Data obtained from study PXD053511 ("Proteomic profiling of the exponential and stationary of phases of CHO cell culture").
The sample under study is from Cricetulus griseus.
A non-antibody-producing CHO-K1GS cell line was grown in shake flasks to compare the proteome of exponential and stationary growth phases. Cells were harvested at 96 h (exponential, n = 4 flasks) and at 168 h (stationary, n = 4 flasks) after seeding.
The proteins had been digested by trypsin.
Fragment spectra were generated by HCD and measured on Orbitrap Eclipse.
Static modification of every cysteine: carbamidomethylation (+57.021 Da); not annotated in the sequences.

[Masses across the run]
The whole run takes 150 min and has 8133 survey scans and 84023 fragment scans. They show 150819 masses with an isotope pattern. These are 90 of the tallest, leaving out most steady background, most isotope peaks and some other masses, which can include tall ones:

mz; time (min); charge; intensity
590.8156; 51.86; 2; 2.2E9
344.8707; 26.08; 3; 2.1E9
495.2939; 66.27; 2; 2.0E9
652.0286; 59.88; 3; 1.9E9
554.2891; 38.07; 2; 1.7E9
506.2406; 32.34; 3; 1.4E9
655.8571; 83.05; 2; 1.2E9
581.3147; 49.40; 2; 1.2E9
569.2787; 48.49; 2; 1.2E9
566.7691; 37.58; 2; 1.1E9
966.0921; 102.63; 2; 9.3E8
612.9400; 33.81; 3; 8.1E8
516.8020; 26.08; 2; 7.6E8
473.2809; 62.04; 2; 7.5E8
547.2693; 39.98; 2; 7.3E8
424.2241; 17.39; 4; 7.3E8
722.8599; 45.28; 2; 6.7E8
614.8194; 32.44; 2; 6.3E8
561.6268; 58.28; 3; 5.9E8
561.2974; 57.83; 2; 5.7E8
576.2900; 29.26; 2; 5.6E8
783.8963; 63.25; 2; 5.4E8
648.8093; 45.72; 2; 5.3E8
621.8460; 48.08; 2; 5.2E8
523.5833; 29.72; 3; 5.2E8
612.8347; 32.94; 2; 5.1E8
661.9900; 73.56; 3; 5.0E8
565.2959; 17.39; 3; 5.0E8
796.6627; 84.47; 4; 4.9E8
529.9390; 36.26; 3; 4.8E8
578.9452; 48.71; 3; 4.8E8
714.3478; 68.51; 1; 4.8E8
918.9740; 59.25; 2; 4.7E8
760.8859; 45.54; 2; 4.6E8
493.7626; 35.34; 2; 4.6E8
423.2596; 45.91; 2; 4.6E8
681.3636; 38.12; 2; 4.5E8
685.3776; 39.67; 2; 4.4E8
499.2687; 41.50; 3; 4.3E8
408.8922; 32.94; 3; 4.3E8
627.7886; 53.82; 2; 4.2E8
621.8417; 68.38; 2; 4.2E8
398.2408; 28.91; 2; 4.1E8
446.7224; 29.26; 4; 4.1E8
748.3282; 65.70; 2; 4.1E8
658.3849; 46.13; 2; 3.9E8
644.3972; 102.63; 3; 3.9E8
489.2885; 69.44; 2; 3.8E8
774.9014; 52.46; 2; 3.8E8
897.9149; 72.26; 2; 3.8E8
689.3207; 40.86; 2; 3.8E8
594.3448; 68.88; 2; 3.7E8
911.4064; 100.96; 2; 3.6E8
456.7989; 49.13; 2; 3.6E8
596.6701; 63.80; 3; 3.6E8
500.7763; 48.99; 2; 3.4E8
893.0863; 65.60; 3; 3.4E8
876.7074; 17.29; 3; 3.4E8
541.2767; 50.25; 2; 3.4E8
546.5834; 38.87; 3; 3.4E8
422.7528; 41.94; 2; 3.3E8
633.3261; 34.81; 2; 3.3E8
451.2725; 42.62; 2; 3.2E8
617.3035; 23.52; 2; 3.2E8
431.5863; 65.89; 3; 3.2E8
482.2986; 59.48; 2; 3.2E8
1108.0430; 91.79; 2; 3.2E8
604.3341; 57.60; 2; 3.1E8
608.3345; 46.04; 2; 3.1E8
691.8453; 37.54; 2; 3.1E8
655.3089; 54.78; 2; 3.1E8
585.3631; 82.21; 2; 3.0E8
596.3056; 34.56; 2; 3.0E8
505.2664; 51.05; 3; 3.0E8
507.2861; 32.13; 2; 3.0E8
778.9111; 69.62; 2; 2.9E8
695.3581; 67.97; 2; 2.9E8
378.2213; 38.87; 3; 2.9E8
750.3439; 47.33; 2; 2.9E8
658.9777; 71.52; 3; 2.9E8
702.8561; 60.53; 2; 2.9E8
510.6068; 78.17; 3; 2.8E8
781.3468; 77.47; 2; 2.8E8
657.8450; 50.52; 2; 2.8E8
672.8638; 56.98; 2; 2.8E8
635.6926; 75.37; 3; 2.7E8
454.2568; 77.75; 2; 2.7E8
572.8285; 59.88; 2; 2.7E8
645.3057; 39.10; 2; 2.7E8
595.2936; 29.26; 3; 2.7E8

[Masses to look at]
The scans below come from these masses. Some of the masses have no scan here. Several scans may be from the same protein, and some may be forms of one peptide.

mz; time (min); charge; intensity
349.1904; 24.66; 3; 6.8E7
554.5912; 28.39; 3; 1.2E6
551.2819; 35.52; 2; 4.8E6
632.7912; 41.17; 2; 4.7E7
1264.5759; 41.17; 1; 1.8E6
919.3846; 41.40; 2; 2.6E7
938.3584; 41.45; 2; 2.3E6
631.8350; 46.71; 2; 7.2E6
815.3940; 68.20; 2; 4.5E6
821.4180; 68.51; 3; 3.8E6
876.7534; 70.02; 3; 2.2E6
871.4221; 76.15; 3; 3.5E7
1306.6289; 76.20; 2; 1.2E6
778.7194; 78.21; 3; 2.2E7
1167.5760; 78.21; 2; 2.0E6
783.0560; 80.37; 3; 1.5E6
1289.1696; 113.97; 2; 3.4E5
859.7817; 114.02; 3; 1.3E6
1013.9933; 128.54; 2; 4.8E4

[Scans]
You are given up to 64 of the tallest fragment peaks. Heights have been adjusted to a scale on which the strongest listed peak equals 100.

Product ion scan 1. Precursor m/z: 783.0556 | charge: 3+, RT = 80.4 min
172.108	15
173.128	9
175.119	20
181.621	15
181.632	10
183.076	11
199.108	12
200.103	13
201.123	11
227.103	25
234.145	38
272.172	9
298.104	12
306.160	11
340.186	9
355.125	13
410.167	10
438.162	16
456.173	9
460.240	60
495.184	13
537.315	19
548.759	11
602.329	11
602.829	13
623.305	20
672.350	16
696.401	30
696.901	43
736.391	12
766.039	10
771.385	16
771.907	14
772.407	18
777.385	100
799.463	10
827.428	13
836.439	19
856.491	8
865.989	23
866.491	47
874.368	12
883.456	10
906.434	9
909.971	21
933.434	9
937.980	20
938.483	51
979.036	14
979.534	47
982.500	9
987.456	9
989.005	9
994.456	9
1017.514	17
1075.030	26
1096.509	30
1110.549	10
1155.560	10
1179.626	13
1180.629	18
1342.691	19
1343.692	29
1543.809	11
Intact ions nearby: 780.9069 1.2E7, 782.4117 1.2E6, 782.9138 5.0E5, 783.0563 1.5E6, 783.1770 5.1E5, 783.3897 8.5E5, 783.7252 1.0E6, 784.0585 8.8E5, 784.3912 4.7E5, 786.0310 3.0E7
Assignment: QADGTGFQSIYSLDKLYPESK (prob. 0.90)
Protein: Large ribosomal subunit protein mL62 (I79_000944, G3GTG0)
Peak annotations:
- 172.108: a2
- 183.076: b2-NH3
- 200.103: b2
- 234.145: y2
- 298.104: b3-NH3
- 355.125: b4-NH3
- 456.173: b5-NH3
- 460.240: y4
- 623.305: y5
- 736.391: y6
- 771.907: y13++
- 772.407: y13++ 13C
- 777.385: precursor-NH3+++
- 827.428: y14-NH3++
- 874.368: b9-H2O
- 937.980: y16++
- 987.456: b10-H2O
- 1179.626: y10
- 1180.629: y10 13C
- 1342.691: y11
- 1343.692: y11 13C

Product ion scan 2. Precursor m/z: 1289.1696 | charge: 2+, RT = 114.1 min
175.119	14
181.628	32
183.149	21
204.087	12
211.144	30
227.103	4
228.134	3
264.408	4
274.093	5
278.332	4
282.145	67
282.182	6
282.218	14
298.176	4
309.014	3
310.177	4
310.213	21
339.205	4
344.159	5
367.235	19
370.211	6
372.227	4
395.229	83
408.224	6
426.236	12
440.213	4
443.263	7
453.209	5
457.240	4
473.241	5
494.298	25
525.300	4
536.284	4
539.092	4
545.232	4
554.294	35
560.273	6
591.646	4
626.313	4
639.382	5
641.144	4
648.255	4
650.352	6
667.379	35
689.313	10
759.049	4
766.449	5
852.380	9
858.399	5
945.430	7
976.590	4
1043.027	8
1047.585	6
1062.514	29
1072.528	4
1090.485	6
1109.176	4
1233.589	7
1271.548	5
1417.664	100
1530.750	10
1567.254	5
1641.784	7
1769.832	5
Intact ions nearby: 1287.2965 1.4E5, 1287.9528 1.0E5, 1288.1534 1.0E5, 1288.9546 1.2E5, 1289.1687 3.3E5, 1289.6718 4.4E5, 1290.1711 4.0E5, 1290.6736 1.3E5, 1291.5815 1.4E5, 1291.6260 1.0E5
Assignment: [+42.0106]-AAPLVPLSQQIPSGNPLYESYYK (prob. 0.99)
Protein: Epidermal growth factor receptor substrate 15-like 1 (Eps15l1, A0A9J7F7K6)
Peak annotations:
- 183.149: int(PL-CO)
- 211.144: int(PL)
- 282.145: b3
- 282.182: int(APL)
- 298.176: int(PLS)
- 310.177: y2
- 310.213: int(PLV)
- 339.205: int(QIP)
- 344.159: int(SQQ)
- 367.235: a4
- 370.211: int(QQI)
- 395.229: b4
- 426.236: int(PLSQ)
- 453.209: int(PSGNP)
- 457.240: int(LSQQ)
- 473.241: y3
- 494.298: b5
- 554.294: int(PLSQQ)
- 560.273: y4
- 667.379: int(PLSQQI)
- 689.313: y5
- 852.380: y6
- 1047.585: b10
- 1062.514: y8
- 1233.589: y10
- 1417.664: y12
- 1530.750: y13
- 1641.784: y14-NH3
- 1769.832: y15-NH3

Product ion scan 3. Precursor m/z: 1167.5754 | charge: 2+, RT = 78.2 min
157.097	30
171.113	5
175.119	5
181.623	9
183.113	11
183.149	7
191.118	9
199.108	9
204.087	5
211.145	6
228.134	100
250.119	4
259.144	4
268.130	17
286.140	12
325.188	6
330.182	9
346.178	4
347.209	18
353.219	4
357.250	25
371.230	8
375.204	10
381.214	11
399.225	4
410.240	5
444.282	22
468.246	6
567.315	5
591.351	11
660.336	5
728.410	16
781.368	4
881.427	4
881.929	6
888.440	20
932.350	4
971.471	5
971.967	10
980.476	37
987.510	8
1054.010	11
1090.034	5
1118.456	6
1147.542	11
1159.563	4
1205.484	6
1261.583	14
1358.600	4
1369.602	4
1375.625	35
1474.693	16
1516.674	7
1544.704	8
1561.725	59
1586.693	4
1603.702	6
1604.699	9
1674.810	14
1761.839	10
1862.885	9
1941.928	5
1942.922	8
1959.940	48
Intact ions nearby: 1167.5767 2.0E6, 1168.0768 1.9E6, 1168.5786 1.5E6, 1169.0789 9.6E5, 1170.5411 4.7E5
Assignment: GVAFPTSISVNNCVCHFSPLK (prob. 0.99)
Protein: Proliferation-associated protein 2G4 (Pa2g4, G3HRK0)
Peak annotations:
- 157.097: b2
- 171.113: int(VA)
- 183.149: int(PL-CO)
- 199.108: int(PT)
- 211.145: int(PL)
- 228.134: b3
- 268.130: int(PTS-H2O)
- 286.140: int(PTS)
- 346.178: int(FPT)
- 347.209: a4
- 357.250: y3
- 375.204: b4
- 399.225: int(PTSI)
- 444.282: y4
- 591.351: y5
- 660.336: b7
- 728.410: y6
- 781.368: y13++
- 881.427: y15++
- 881.929: y15++ 13C
- 888.440: y7
- 971.471: y17-H2O++
- 971.967: y17-NH3++
- 980.476: y17++
- 987.510: y8
- 1054.010: y18++
- 1147.542: y9
- 1261.583: y10
- 1358.600: y11-NH3
- 1375.625: y11
- 1474.693: y12
- 1544.704: y13-NH3
- 1561.725: y13
- 1674.810: y14
- 1761.839: y15
- 1862.885: y16
- 1941.928: y17-H2O
- 1942.922: y17-NH3
- 1959.940: y17

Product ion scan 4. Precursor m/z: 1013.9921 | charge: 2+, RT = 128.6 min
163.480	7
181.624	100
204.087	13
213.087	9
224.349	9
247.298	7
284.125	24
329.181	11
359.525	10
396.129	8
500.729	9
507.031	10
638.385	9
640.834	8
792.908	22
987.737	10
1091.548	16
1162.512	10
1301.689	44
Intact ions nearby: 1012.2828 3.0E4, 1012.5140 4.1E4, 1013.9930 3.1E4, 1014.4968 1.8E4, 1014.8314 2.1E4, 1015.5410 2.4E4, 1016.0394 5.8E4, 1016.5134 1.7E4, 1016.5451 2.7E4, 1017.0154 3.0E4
Assignment: none found

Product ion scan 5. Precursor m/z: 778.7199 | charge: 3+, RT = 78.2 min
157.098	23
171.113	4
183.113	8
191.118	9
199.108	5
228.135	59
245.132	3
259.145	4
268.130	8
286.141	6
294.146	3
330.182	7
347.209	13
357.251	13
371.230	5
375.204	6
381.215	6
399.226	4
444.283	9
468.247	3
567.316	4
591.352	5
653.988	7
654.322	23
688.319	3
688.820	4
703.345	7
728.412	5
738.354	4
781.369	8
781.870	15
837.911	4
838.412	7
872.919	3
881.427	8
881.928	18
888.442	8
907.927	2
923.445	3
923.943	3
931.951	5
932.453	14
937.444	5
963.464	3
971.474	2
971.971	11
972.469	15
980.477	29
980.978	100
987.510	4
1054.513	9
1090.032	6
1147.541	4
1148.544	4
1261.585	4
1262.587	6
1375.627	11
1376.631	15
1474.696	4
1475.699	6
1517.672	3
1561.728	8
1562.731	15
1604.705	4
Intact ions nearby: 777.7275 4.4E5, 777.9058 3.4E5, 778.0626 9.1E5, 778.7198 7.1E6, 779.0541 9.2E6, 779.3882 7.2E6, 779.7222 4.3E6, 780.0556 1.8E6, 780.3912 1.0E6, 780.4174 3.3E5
Same neutral mass as scan 3, at another charge and at about the same time. Shared peaks include that scan's y9, y10, y11, y12, y13, y13++, y15++ and y17++.
Assignment: GVAFPTSISVNNCVCHFSPLK (prob. 0.99)
Protein: Proliferation-associated protein 2G4 (Pa2g4, G3HRK0)
Peak annotations:
- 157.098: b2
- 228.135: b3
- 268.130: int(PTS-H2O)
- 286.141: int(PTS)
- 347.209: a4
- 357.251: y3
- 375.204: b4
- 399.226: int(PTSI)
- 444.283: y4
- 591.352: y5
- 688.319: y11++
- 688.820: y11++ 13C
- 728.412: y6
- 781.369: y13++
- 781.870: y13++ 13C
- 837.911: y14++
- 838.412: y14++ 13C
- 872.919: y15-NH3++
- 881.427: y15++
- 888.442: y7
- 923.445: y16-NH3++
- 923.943: y16-NH3++ 13C
- 931.951: y16++
- 971.474: y17-H2O++
- 971.971: y17-NH3++
- 972.469: y17-NH3++ 13C
- 980.477: y17++
- 987.510: y8
- 1147.541: y9
- 1148.544: y9 13C
- 1261.585: y10
- 1262.587: y10 13C
- 1375.627: y11
- 1376.631: y11 13C
- 1474.696: y12
- 1475.699: y12 13C
- 1561.728: y13
- 1562.731: y13 13C

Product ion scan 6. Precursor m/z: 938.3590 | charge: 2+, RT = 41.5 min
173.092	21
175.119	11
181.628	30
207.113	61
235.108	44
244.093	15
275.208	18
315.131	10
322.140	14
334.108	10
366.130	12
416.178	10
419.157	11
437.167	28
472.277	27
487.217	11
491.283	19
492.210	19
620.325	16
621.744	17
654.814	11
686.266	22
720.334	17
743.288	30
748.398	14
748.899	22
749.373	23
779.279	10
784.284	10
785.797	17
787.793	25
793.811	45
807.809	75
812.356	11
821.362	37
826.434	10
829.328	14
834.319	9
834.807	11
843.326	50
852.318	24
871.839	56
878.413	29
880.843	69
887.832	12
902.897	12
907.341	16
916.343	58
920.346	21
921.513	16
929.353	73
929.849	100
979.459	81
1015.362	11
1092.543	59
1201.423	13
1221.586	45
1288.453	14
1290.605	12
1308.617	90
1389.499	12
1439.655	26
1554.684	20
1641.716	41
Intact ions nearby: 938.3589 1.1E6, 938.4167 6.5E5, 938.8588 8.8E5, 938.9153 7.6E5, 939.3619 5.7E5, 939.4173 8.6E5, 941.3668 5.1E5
Assignment: TAENATSGETLEENEAGD with a calcium ion in place of two protons (+37.947 Da); the site is not settled (prob. 0.40)
Protein: Proliferation-associated protein 2G4 (Pa2g4, G3HRK0), if the peptide is right
Peak annotations:
- 173.092: b2
- 244.093: y3-H2O
- 416.178: b4
- 487.217: b5
- 929.353: precursor-H2O++
- 929.849: precursor-NH3++
- 1015.362: y9
- 1201.423: y11
- 1288.453: y12
- 1389.499: y13

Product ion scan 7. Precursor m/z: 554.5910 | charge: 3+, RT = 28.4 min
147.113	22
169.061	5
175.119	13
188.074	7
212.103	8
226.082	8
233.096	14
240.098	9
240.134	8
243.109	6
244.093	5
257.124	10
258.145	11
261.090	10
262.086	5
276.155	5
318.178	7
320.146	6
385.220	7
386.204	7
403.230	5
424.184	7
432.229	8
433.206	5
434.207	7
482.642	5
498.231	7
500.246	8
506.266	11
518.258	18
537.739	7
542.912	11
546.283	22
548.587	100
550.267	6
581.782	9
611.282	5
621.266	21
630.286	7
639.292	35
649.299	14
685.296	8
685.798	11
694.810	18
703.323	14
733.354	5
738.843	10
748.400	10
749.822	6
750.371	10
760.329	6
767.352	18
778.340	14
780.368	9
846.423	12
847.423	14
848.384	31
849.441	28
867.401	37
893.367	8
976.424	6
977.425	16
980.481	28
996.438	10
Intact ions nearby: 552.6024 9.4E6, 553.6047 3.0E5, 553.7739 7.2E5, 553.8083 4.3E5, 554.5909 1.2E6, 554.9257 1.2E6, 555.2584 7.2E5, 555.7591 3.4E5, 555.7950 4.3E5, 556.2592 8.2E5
Assignment: QGAQDRLDEMDQQK (prob. 0.99)
Protein: Epidermal growth factor receptor substrate 15-like 1 (Eps15l1, A0A9J7F7K6)
Peak annotations:
- 147.113: y1
- 169.061: b2-NH3
- 233.096: int(EM-CO)
- 240.098: b3-NH3
- 244.093: int(QD)
- 257.124: b3
- 258.145: y2-NH3
- 261.090: int(EM)
- 320.146: b6-NH3++
- 385.220: y3-H2O
- 386.204: y3-NH3
- 403.230: y3
- 498.231: b9-H2O++
- 500.246: y4-H2O
- 518.258: y4
- 548.587: precursor-H2O+++
- 581.782: y9++
- 621.266: b11-H2O++
- 630.286: y10-H2O++
- 639.292: y10++
- 649.299: y5
- 685.296: b12-H2O++
- 685.798: b12-H2O++ 13C
- 694.810: y11-NH3++
- 703.323: y11++
- 738.843: y12++
- 749.822: b13-NH3++
- 760.329: y6-H2O
- 767.352: y13++
- 778.340: y6
- 867.401: b8-NH3
- 893.367: y7
- 996.438: b9-NH3

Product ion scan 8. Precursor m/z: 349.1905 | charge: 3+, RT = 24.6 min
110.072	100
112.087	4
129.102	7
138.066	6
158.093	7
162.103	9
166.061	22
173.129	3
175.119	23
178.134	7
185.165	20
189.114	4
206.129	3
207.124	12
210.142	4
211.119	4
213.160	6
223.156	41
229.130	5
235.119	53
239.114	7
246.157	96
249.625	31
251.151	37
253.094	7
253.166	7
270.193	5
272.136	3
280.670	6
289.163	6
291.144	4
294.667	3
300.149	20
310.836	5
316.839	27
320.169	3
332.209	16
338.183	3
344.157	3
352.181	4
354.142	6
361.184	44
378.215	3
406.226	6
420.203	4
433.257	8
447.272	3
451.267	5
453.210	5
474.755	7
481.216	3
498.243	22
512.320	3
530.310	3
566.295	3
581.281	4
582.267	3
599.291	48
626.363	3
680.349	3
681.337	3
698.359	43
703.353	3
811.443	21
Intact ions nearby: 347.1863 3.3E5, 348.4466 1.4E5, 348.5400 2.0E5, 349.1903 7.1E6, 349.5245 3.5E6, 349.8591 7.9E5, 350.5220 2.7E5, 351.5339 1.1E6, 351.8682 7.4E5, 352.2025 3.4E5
Assignment: LRIENMNR (prob. 0.90)
Protein: Large ribosomal subunit protein mL62 (I79_000944, G3GTG0)
Peak annotations:
- 112.087: immonium R-NH3
- 158.093: y1-NH3
- 175.119: y1
- 253.166: b2-NH3
- 270.193: b2
- 272.136: y2-NH3
- 289.163: y2
- 420.203: y3
- 512.320: b4
- 626.363: b5

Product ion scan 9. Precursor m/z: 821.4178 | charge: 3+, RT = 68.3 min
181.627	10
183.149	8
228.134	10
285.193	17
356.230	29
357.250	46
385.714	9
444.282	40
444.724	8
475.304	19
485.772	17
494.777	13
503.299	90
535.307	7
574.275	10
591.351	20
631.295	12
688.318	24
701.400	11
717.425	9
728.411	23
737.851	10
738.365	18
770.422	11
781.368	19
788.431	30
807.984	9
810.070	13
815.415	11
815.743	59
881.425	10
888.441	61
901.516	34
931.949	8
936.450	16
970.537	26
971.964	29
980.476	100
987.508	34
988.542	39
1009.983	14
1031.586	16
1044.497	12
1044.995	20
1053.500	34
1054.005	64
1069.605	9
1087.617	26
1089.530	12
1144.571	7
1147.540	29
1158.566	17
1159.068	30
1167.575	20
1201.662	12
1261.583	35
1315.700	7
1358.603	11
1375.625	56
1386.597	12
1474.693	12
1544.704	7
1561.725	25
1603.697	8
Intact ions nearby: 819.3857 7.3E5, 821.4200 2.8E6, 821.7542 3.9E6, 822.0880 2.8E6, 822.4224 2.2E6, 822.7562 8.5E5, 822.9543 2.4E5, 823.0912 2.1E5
Compared with scan 5, this peptide measures about 128.09 Da heavier. Shared peaks include scan 5's y11, y11++, y12, y13, y13++, y15++, y16++ and y17++. Shifted by that mass: scan 5's b2 to 285.193 (b3 here), b3 to 356.230 (b4 here), b4 to 503.299 (b5 here).
Assignment: KGVAFPTSISVNNCVCHFSPLK (prob. 0.99)
Protein: Proliferation-associated protein 2G4 (Pa2g4, G3HRK0)
Peak annotations:
- 228.134: int(GVA)
- 285.193: b3
- 356.230: b4
- 357.250: y3
- 385.714: b8-H2O++
- 444.282: y4
- 444.724: y7++
- 475.304: a5
- 485.772: b10-H2O++
- 494.777: b10++
- 503.299: b5
- 535.307: b11-H2O++
- 574.275: y9++
- 591.351: y5
- 631.295: y10++
- 688.318: y11++
- 701.400: b7
- 728.411: y6
- 737.851: y12++
- 738.365: b14++
- 770.422: b8-H2O
- 781.368: y13++
- 788.431: b8
- 815.415: precursor-H2O+++
- 815.743: precursor-NH3+++
- 881.425: y15++
- 888.441: y7
- 901.516: b9
- 931.949: y16++
- 936.450: b17++
- 970.537: b10-H2O
- 971.964: y17-NH3++
- 980.476: y17++
- 987.508: y8
- 988.542: b10
- 1009.983: b18++
- 1044.497: b19-H2O++
- 1044.995: b19-NH3++
- 1053.500: b19++
- 1054.005: y18++
- 1069.605: b11-H2O
- 1087.617: b11
- 1089.530: y19++
- 1147.540: y9
- 1158.566: b21++
- 1159.068: y21-NH3++
- 1167.575: y21++
- 1201.662: b12
- 1261.583: y10
- 1315.700: b13
- 1358.603: y11-NH3
- 1375.625: y11
- 1474.693: y12
- 1544.704: y13-NH3
- 1561.725: y13

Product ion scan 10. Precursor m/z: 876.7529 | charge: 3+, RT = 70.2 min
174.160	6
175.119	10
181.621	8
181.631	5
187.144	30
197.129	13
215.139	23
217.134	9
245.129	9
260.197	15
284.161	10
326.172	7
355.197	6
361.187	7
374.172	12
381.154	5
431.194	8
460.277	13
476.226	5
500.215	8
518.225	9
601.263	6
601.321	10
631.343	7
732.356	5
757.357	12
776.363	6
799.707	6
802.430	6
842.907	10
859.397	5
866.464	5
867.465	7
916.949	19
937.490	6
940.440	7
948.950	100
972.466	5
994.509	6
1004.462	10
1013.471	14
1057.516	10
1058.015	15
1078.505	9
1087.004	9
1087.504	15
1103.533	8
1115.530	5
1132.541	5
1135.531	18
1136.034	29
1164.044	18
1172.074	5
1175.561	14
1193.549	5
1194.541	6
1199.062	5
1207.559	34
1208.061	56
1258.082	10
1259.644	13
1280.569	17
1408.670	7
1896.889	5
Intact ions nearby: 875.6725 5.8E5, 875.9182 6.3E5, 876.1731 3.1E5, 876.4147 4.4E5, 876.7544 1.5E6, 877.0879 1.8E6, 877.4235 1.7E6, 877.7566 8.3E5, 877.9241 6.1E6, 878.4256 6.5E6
Assignment: ITSGPFEPDLYKSDM[+15.9949]EVQDAELK (prob. 0.99)
Protein: Proliferation-associated protein 2G4 (Pa2g4, G3HRK0)
Peak annotations:
- 187.144: a2
- 197.129: b2-H2O
- 215.139: b2
- 217.134: int(PF-CO)
- 245.129: int(PF)
- 260.197: y2
- 284.161: b3-H2O
- 326.172: int(PDL)
- 374.172: int(PFE)
- 431.194: int(GPFE)
- 460.277: y4
- 732.356: b7
- 776.363: y20+++
- 802.430: y7
- 842.907: y14++
- 916.949: y16-CH4SO++
- 940.440: y16-NH3++
- 948.950: y16++
- 1004.462: y17-H2O++
- 1013.471: y17++
- 1057.516: b10
- 1078.505: y9
- 1087.004: y18++
- 1087.504: y18++ 13C
- 1103.533: y19-CH4SO++
- 1135.531: y19++
- 1136.034: y19++ 13C
- 1164.044: y20++
- 1175.561: y21-CH4SO++
- 1207.559: y21++
- 1208.061: y21++ 13C
- 1258.082: y22++
- 1280.569: y11
- 1408.670: y12
- 1896.889: y16

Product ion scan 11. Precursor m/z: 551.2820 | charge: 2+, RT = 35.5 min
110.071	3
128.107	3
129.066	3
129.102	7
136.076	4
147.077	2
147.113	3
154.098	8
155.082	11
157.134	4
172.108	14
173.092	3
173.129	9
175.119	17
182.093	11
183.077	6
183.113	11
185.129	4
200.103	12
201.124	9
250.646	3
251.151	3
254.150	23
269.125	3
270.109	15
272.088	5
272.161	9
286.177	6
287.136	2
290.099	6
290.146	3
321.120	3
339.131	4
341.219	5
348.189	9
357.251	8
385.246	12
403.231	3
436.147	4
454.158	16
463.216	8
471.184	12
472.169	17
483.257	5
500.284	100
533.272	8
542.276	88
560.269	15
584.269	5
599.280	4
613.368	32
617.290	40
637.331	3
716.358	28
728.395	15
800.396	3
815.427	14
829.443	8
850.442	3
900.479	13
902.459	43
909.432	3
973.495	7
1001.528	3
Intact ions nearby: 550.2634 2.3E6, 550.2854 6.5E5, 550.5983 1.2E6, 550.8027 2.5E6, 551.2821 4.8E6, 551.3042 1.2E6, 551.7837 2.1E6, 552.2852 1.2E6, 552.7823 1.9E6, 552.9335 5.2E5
Assignment: QASSDIPLDR (prob. 0.99)
Protein: Large ribosomal subunit protein mL62 (I79_000944, G3GTG0)
Peak annotations:
- 172.108: a2
- 175.119: y1
- 182.093: b2-H2O
- 183.077: b2-NH3
- 200.103: b2
- 269.125: b3-H2O
- 270.109: b3-NH3
- 272.088: int(SSD-H2O)
- 287.136: b3
- 290.099: int(SSD)
- 290.146: y2
- 403.231: y3
- 471.184: b5-H2O
- 472.169: b5-NH3
- 483.257: y4-NH3
- 500.284: y4
- 542.276: precursor-H2O++
- 584.269: b6-H2O
- 613.368: y5
- 728.395: y6
- 815.427: y7
- 902.459: y8
- 909.432: b9-H2O
- 973.495: y9

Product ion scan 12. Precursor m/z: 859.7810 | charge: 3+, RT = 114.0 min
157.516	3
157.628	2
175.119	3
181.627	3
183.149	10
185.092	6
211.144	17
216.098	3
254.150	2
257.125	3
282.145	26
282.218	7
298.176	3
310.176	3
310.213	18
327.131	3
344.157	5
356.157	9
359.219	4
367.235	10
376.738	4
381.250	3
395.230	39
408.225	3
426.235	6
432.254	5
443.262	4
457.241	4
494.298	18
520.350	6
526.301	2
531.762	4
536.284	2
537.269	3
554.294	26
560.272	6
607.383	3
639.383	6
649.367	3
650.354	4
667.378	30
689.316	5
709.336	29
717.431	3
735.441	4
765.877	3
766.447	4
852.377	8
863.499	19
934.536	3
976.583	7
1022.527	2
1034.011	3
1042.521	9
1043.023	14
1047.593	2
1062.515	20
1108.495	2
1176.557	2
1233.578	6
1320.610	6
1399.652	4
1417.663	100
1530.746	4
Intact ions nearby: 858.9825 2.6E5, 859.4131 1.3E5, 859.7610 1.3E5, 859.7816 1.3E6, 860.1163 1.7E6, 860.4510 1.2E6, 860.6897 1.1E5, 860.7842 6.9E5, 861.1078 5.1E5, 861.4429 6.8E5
Same neutral mass as scan 2, at another charge and at about the same time. Shared peaks include that scan's y2, y4, y5, y6, y8, y10, y12 and y13.
Assignment: [+42.0106]-AAPLVPLSQQIPSGNPLYESYYK (prob. 0.99)
Protein: Epidermal growth factor receptor substrate 15-like 1 (Eps15l1, A0A9J7F7K6)
Peak annotations:
- 183.149: int(PL-CO)
- 185.092: b2
- 211.144: int(PL)
- 216.098: int(SQ)
- 254.150: a3
- 257.125: int(QQ)
- 282.145: b3
- 298.176: int(PLS)
- 310.176: y2
- 310.213: int(PLV)
- 344.157: int(SQQ)
- 356.157: int(PSGN)
- 367.235: a4
- 381.250: int(APLV)
- 395.230: b4
- 426.235: int(PLSQ)
- 457.241: int(LSQQ)
- 494.298: b5
- 520.350: int(PLVPL)
- 531.762: y8++
- 554.294: int(PLSQQ)
- 560.272: y4
- 607.383: int(PLVPLS)
- 667.378: int(PLSQQI)
- 689.316: y5
- 709.336: y12++
- 765.877: y13++
- 852.377: y6
- 1034.011: y18-NH3++
- 1042.521: y18++
- 1043.023: y18++ 13C
- 1047.593: b10
- 1062.515: y8
- 1176.557: y9
- 1233.578: y10
- 1320.610: y11
- 1399.652: y12-H2O
- 1417.663: y12
- 1530.746: y13

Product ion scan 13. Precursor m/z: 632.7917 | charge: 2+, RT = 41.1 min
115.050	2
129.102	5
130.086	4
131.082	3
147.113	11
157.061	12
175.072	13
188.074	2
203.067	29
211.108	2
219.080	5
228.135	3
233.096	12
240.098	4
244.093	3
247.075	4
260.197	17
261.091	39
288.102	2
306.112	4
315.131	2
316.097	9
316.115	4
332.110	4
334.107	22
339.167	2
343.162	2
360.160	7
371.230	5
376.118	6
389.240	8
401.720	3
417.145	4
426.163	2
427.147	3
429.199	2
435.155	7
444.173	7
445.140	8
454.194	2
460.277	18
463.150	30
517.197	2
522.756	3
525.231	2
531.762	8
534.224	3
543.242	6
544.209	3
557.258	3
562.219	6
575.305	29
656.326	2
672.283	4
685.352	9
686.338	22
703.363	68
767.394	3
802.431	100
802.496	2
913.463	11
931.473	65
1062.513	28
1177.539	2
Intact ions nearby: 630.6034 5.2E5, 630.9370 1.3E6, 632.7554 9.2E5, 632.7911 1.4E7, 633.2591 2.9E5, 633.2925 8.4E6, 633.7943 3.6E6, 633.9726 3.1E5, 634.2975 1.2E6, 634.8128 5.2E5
Relative to scan 10, the neutral mass is about 1363.67 Da lighter. Recurring here: that scan's y2, y4 and y7.
Assignment: SDMEVQDAELK (prob. 0.99)
Protein: Proliferation-associated protein 2G4 (Pa2g4, G3HRK0)
Peak annotations:
- 129.102: y1-H2O
- 130.086: y1-NH3
- 147.113: y1
- 175.072: a2
- 203.067: b2
- 219.080: int(DM-CO)
- 228.135: int(VQ)
- 233.096: int(ME-CO)
- 244.093: int(QD)
- 247.075: int(DM)
- 260.197: y2
- 261.091: int(ME)
- 306.112: a3
- 315.131: int(QDA)
- 316.097: b3-H2O
- 316.115: int(DAE)
- 334.107: b3
- 343.162: int(VQD)
- 360.160: int(MEV)
- 371.230: y3-H2O
- 376.118: int(DME)
- 389.240: y3
- 401.720: y7++
- 429.199: int(DAEL)
- 435.155: a4
- 444.173: int(QDAE)
- 445.140: b4-H2O
- 460.277: y4
- 463.150: b4
- 522.756: y9-H2O++
- 531.762: y9++
- 534.224: a5
- 544.209: b5-H2O
- 562.219: b5
- 575.305: y5
- 685.352: y6-H2O
- 686.338: y6-NH3
- 703.363: y6
- 802.431: y7
- 913.463: y8-H2O
- 931.473: y8
- 1062.513: y9
- 1177.539: y10

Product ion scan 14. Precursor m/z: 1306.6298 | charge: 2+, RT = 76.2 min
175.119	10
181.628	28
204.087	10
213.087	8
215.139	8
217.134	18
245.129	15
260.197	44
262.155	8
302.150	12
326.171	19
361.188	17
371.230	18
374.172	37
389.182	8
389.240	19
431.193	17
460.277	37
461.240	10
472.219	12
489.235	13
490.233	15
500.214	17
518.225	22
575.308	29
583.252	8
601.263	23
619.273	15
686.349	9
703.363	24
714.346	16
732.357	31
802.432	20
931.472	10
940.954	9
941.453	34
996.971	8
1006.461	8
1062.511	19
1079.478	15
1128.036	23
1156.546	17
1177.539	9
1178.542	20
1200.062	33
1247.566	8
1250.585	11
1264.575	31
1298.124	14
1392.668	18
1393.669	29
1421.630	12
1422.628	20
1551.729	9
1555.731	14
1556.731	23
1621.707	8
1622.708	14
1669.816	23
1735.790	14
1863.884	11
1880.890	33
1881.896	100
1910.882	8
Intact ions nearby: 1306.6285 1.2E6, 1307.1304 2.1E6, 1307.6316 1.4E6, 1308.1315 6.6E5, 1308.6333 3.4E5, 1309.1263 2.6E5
Against scan 10, the neutral mass is about 15.99 Da lighter. Recurring here: scan 10's b2, b7, y2, y4 and y7. Shifted by that mass, divided by the ion's charge: scan 10's y9 to 1062.511, y11 to 1264.575, y12 to 1392.668, y16 to 1880.890, y16++ to 940.954.
Assignment: ITSGPFEPDLYKSDMEVQDAELK (prob. 0.99)
Protein: Proliferation-associated protein 2G4 (Pa2g4, G3HRK0)
Peak annotations:
- 215.139: b2
- 260.197: y2
- 302.150: int(GPF)
- 326.171: int(PDL)
- 371.230: y3-H2O
- 374.172: int(PFE)
- 389.182: int(SGPF)
- 389.240: y3
- 431.193: int(GPFE)
- 460.277: y4
- 489.235: int(PDLY)
- 575.308: y5
- 703.363: y6
- 714.346: b7-H2O
- 732.357: b7
- 802.432: y7
- 931.472: y8
- 940.954: y16++
- 1062.511: y9
- 1177.539: y10
- 1264.575: y11
- 1298.124: precursor-NH3++
- 1392.668: y12
- 1393.669: y12 13C
- 1555.731: y13
- 1556.731: y13 13C
- 1863.884: y16-NH3
- 1880.890: y16

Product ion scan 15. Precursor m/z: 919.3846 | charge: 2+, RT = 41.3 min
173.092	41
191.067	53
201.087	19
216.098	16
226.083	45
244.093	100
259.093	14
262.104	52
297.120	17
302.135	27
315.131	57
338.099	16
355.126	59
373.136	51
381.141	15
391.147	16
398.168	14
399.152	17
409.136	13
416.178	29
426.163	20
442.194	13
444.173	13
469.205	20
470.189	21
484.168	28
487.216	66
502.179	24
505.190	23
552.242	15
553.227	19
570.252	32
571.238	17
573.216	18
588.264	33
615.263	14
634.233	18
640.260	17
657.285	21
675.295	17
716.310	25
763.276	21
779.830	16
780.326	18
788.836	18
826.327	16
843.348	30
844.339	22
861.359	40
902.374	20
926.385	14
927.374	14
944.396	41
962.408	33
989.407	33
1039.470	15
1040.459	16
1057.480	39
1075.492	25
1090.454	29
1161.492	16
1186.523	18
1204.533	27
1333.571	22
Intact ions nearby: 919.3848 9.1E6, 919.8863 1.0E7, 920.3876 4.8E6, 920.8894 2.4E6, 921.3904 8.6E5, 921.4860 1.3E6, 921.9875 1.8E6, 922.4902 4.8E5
Assignment: TAENATSGETLEENEAGD (prob. 0.99)
Protein: Proliferation-associated protein 2G4 (Pa2g4, G3HRK0)
Peak annotations:
- 173.092: b2
- 191.067: y2
- 201.087: int(AE)
- 244.093: y3-H2O
- 259.093: int(EE)
- 262.104: y3
- 297.120: int(AEN-H2O)
- 302.135: b3
- 315.131: int(AEN)
- 373.136: y4-H2O
- 391.147: y4
- 398.168: b4-H2O
- 399.152: b4-NH3
- 416.178: b4
- 444.173: int(ENEA)
- 469.205: b5-H2O
- 470.189: b5-NH3
- 487.216: b5
- 502.179: int(EENE)
- 505.190: y5
- 570.252: b6-H2O
- 571.238: b6-NH3
- 588.264: b6
- 634.233: y6
- 657.285: b7-H2O
- 675.295: b7
- 763.276: y7
- 843.348: b9-H2O
- 844.339: b9-NH3
- 861.359: b9
- 944.396: b10-H2O
- 962.408: b10
- 1057.480: b11-H2O
- 1075.492: b11
- 1186.523: b12-H2O
- 1204.533: b12
- 1333.571: b13

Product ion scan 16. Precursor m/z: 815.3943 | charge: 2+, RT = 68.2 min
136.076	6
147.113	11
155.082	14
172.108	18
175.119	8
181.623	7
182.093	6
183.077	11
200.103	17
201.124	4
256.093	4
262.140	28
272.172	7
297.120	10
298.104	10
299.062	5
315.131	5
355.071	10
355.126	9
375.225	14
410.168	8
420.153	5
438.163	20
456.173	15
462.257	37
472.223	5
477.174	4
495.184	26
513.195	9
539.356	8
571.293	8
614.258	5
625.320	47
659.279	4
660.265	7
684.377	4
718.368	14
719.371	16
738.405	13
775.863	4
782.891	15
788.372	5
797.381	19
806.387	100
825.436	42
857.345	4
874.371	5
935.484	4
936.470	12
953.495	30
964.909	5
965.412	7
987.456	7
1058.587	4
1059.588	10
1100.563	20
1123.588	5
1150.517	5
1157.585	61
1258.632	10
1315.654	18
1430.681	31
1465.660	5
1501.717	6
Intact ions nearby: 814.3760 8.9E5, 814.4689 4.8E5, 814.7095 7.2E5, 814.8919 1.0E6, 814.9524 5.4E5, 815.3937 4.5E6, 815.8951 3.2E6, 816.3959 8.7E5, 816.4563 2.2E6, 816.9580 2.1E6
Against scan 1, the neutral mass is about 717.37 Da lighter. The peaks in common include that scan's b2. Moved by the same mass: scan 1's y10 to 462.257 (y4 here), y11 to 625.320 (y5 here).
Assignment: QADGTGFQSIYSLDK (prob. 0.99)
Protein: Large ribosomal subunit protein mL62 (I79_000944, G3GTG0)
Peak annotations:
- 136.076: immonium Y
- 147.113: y1
- 172.108: a2
- 182.093: b2-H2O
- 183.077: b2-NH3
- 200.103: b2
- 201.124: int(SI)
- 262.140: y2
- 297.120: b3-H2O
- 298.104: b3-NH3
- 315.131: b3
- 355.126: b4-NH3
- 375.225: y3
- 456.173: b5-NH3
- 462.257: y4
- 513.195: b6-NH3
- 625.320: y5
- 659.279: b7-H2O
- 660.265: b7-NH3
- 738.405: y6
- 806.387: precursor-H2O++
- 825.436: y7
- 874.371: b9-H2O
- 935.484: y8-H2O
- 936.470: y8-NH3
- 953.495: y8
- 987.456: b10-H2O
- 1100.563: y9
- 1150.517: b11-H2O
- 1157.585: y10
- 1258.632: y11
- 1315.654: y12
- 1430.681: y13
- 1465.660: b14-H2O
- 1501.717: y14

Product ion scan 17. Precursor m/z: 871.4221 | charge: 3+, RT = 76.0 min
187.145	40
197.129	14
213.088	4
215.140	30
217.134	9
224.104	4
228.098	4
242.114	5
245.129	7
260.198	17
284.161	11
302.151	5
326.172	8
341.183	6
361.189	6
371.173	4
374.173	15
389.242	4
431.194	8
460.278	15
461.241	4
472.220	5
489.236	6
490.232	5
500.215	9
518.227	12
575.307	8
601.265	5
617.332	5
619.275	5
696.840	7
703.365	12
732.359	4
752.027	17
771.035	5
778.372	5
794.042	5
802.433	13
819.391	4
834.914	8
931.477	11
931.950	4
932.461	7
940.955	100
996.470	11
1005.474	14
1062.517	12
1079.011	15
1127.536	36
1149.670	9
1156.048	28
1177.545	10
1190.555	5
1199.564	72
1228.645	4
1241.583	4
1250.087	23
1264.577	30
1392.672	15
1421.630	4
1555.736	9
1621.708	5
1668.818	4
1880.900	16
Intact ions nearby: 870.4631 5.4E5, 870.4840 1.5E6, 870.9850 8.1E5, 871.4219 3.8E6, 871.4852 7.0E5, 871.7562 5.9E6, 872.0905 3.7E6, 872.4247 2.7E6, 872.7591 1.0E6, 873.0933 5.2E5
Same neutral mass as scan 14, in a different charge state and at about the same time. Shared peaks include scan 14's y8, y9, y10, y11, y12, y13, y16 and y16++.
Assignment: ITSGPFEPDLYKSDMEVQDAELK (prob. 0.99)
Protein: Proliferation-associated protein 2G4 (Pa2g4, G3HRK0)
Peak annotations:
- 187.145: a2
- 197.129: b2-H2O
- 213.088: int(PD)
- 215.140: b2
- 217.134: int(PF-CO)
- 224.104: int(SGP-H2O)
- 242.114: int(SGP)
- 245.129: int(PF)
- 260.198: y2
- 284.161: b3-H2O
- 302.151: int(GPF)
- 326.172: int(PDL)
- 341.183: b4-H2O
- 374.173: int(PFE)
- 389.242: y3
- 431.194: int(GPFE)
- 460.278: y4
- 489.236: int(PDLY)
- 575.307: y5
- 617.332: int(PDLYK)
- 696.840: y12++
- 703.365: y6
- 732.359: b7
- 771.035: y20+++
- 778.372: y13++
- 802.433: y7
- 834.914: y14++
- 931.477: y8
- 931.950: y16-H2O++
- 940.955: y16++
- 996.470: y17-H2O++
- 1005.474: y17++
- 1062.517: y9
- 1079.011: y18++
- 1127.536: y19++
- 1156.048: y20++
- 1177.545: y10
- 1190.555: y21-H2O++
- 1199.564: y21++
- 1241.583: y22-NH3++
- 1250.087: y22++
- 1264.577: y11
- 1392.672: y12
- 1555.736: y13
- 1668.818: y14
- 1880.900: y16

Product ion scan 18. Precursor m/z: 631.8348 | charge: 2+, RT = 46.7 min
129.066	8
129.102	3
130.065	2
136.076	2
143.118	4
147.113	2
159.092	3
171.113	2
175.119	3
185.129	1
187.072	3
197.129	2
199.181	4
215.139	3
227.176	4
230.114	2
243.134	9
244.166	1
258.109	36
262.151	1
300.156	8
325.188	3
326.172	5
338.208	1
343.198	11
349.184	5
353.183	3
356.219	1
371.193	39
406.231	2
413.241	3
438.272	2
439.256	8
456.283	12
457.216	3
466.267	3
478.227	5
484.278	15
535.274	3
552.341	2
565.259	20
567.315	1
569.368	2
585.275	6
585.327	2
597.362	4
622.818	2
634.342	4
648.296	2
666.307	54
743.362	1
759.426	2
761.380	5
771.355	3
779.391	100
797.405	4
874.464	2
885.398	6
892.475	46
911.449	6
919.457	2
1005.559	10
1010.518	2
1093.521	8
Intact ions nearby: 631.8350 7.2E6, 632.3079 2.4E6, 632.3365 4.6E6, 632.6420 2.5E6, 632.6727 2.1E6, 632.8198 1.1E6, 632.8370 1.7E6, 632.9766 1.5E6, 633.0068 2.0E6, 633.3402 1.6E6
Assignment: AGELILTSESSR (prob. 0.99)
Protein: Large ribosomal subunit protein mL62 (I79_000944, G3GTG0)
Peak annotations:
- 129.066: b2
- 175.119: y1
- 187.072: int(GE)
- 197.129: int(LT-H2O)
- 199.181: int(LI-CO)
- 215.139: int(LT)
- 227.176: int(LI)
- 230.114: a3
- 243.134: int(EL)
- 258.109: b3
- 262.151: y2
- 300.156: int(GEL)
- 338.208: int(ELI-H2O)
- 343.198: a4
- 349.184: y3
- 353.183: b4-H2O
- 356.219: int(ELI)
- 371.193: b4
- 413.241: int(GELI)
- 456.283: a5
- 466.267: b5-H2O
- 478.227: y4
- 484.278: b5
- 565.259: y5
- 569.368: a6
- 597.362: b6
- 648.296: y6-H2O
- 666.307: y6
- 761.380: y7-H2O
- 779.391: y7
- 874.464: y8-H2O
- 892.475: y8
- 1005.559: y9
Likely co-fragmented peptide: NRADQWNVNYVETSAK, 3+, precursor 632.31. Ions: y1 147.113, y4 406.231, b4 457.216, y5 535.274, b5 585.275, y6 634.342, b6 771.355, y7 797.405, b7 885.398, y8 911.449, y9 1010.518

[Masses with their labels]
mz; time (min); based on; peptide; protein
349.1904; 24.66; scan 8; LRIENMNR; Large ribosomal subunit protein mL62 (G3GTG0)
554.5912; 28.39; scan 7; QGAQDRLDEMDQQK; Eps15l1
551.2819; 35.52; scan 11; QASSDIPLDR; Large ribosomal subunit protein mL62 (G3GTG0)
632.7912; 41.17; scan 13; SDMEVQDAELK; Pa2g4
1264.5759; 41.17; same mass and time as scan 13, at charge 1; SDMEVQDAELK; Pa2g4
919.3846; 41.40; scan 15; TAENATSGETLEENEAGD; Pa2g4
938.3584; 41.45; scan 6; TAENATSGETLEENEAGD with a calcium ion in place of two protons (+37.947 Da) (unlocalised) (only a guess); Pa2g4, if the peptide is right
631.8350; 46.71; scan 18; AGELILTSESSR; Large ribosomal subunit protein mL62 (G3GTG0)
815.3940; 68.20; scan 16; QADGTGFQSIYSLDK; Large ribosomal subunit protein mL62 (G3GTG0)
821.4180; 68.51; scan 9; KGVAFPTSISVNNCVCHFSPLK; Pa2g4
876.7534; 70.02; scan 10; ITSGPFEPDLYKSDM[+15.9949]EVQDAELK; Pa2g4
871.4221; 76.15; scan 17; ITSGPFEPDLYKSDMEVQDAELK; Pa2g4
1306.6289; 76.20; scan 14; ITSGPFEPDLYKSDMEVQDAELK; Pa2g4
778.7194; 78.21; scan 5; GVAFPTSISVNNCVCHFSPLK; Pa2g4
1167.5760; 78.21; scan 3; GVAFPTSISVNNCVCHFSPLK; Pa2g4
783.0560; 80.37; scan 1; QADGTGFQSIYSLDKLYPESK; Large ribosomal subunit protein mL62 (G3GTG0)
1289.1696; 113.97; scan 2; [+42.0106]-AAPLVPLSQQIPSGNPLYESYYK; Eps15l1
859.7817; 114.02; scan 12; [+42.0106]-AAPLVPLSQQIPSGNPLYESYYK; Eps15l1
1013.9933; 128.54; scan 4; no label; -

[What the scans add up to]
- Scans 1, 8, 11, 16 and 18: 5 peptides of Large ribosomal subunit protein mL62 (I79_000944, G3GTG0). These scans cover residues 40-60, 74-83, 137-148 and 185-192 of its 213 residues.
- Scans 2, 7 and 12: 2 peptides of Epidermal growth factor receptor substrate 15-like 1 (Eps15l1, A0A9J7F7K6). These scans cover residues 2-24 and 443-456 of its 911 residues.
- Scans 3, 5, 9, 10, 13, 14, 15 and 17: 5 peptides of Proliferation-associated protein 2G4 (Pa2g4, G3HRK0). These scans cover residues 72-93, 333-355 and 377-394 of its 394 residues. Scan 6 may belong here too.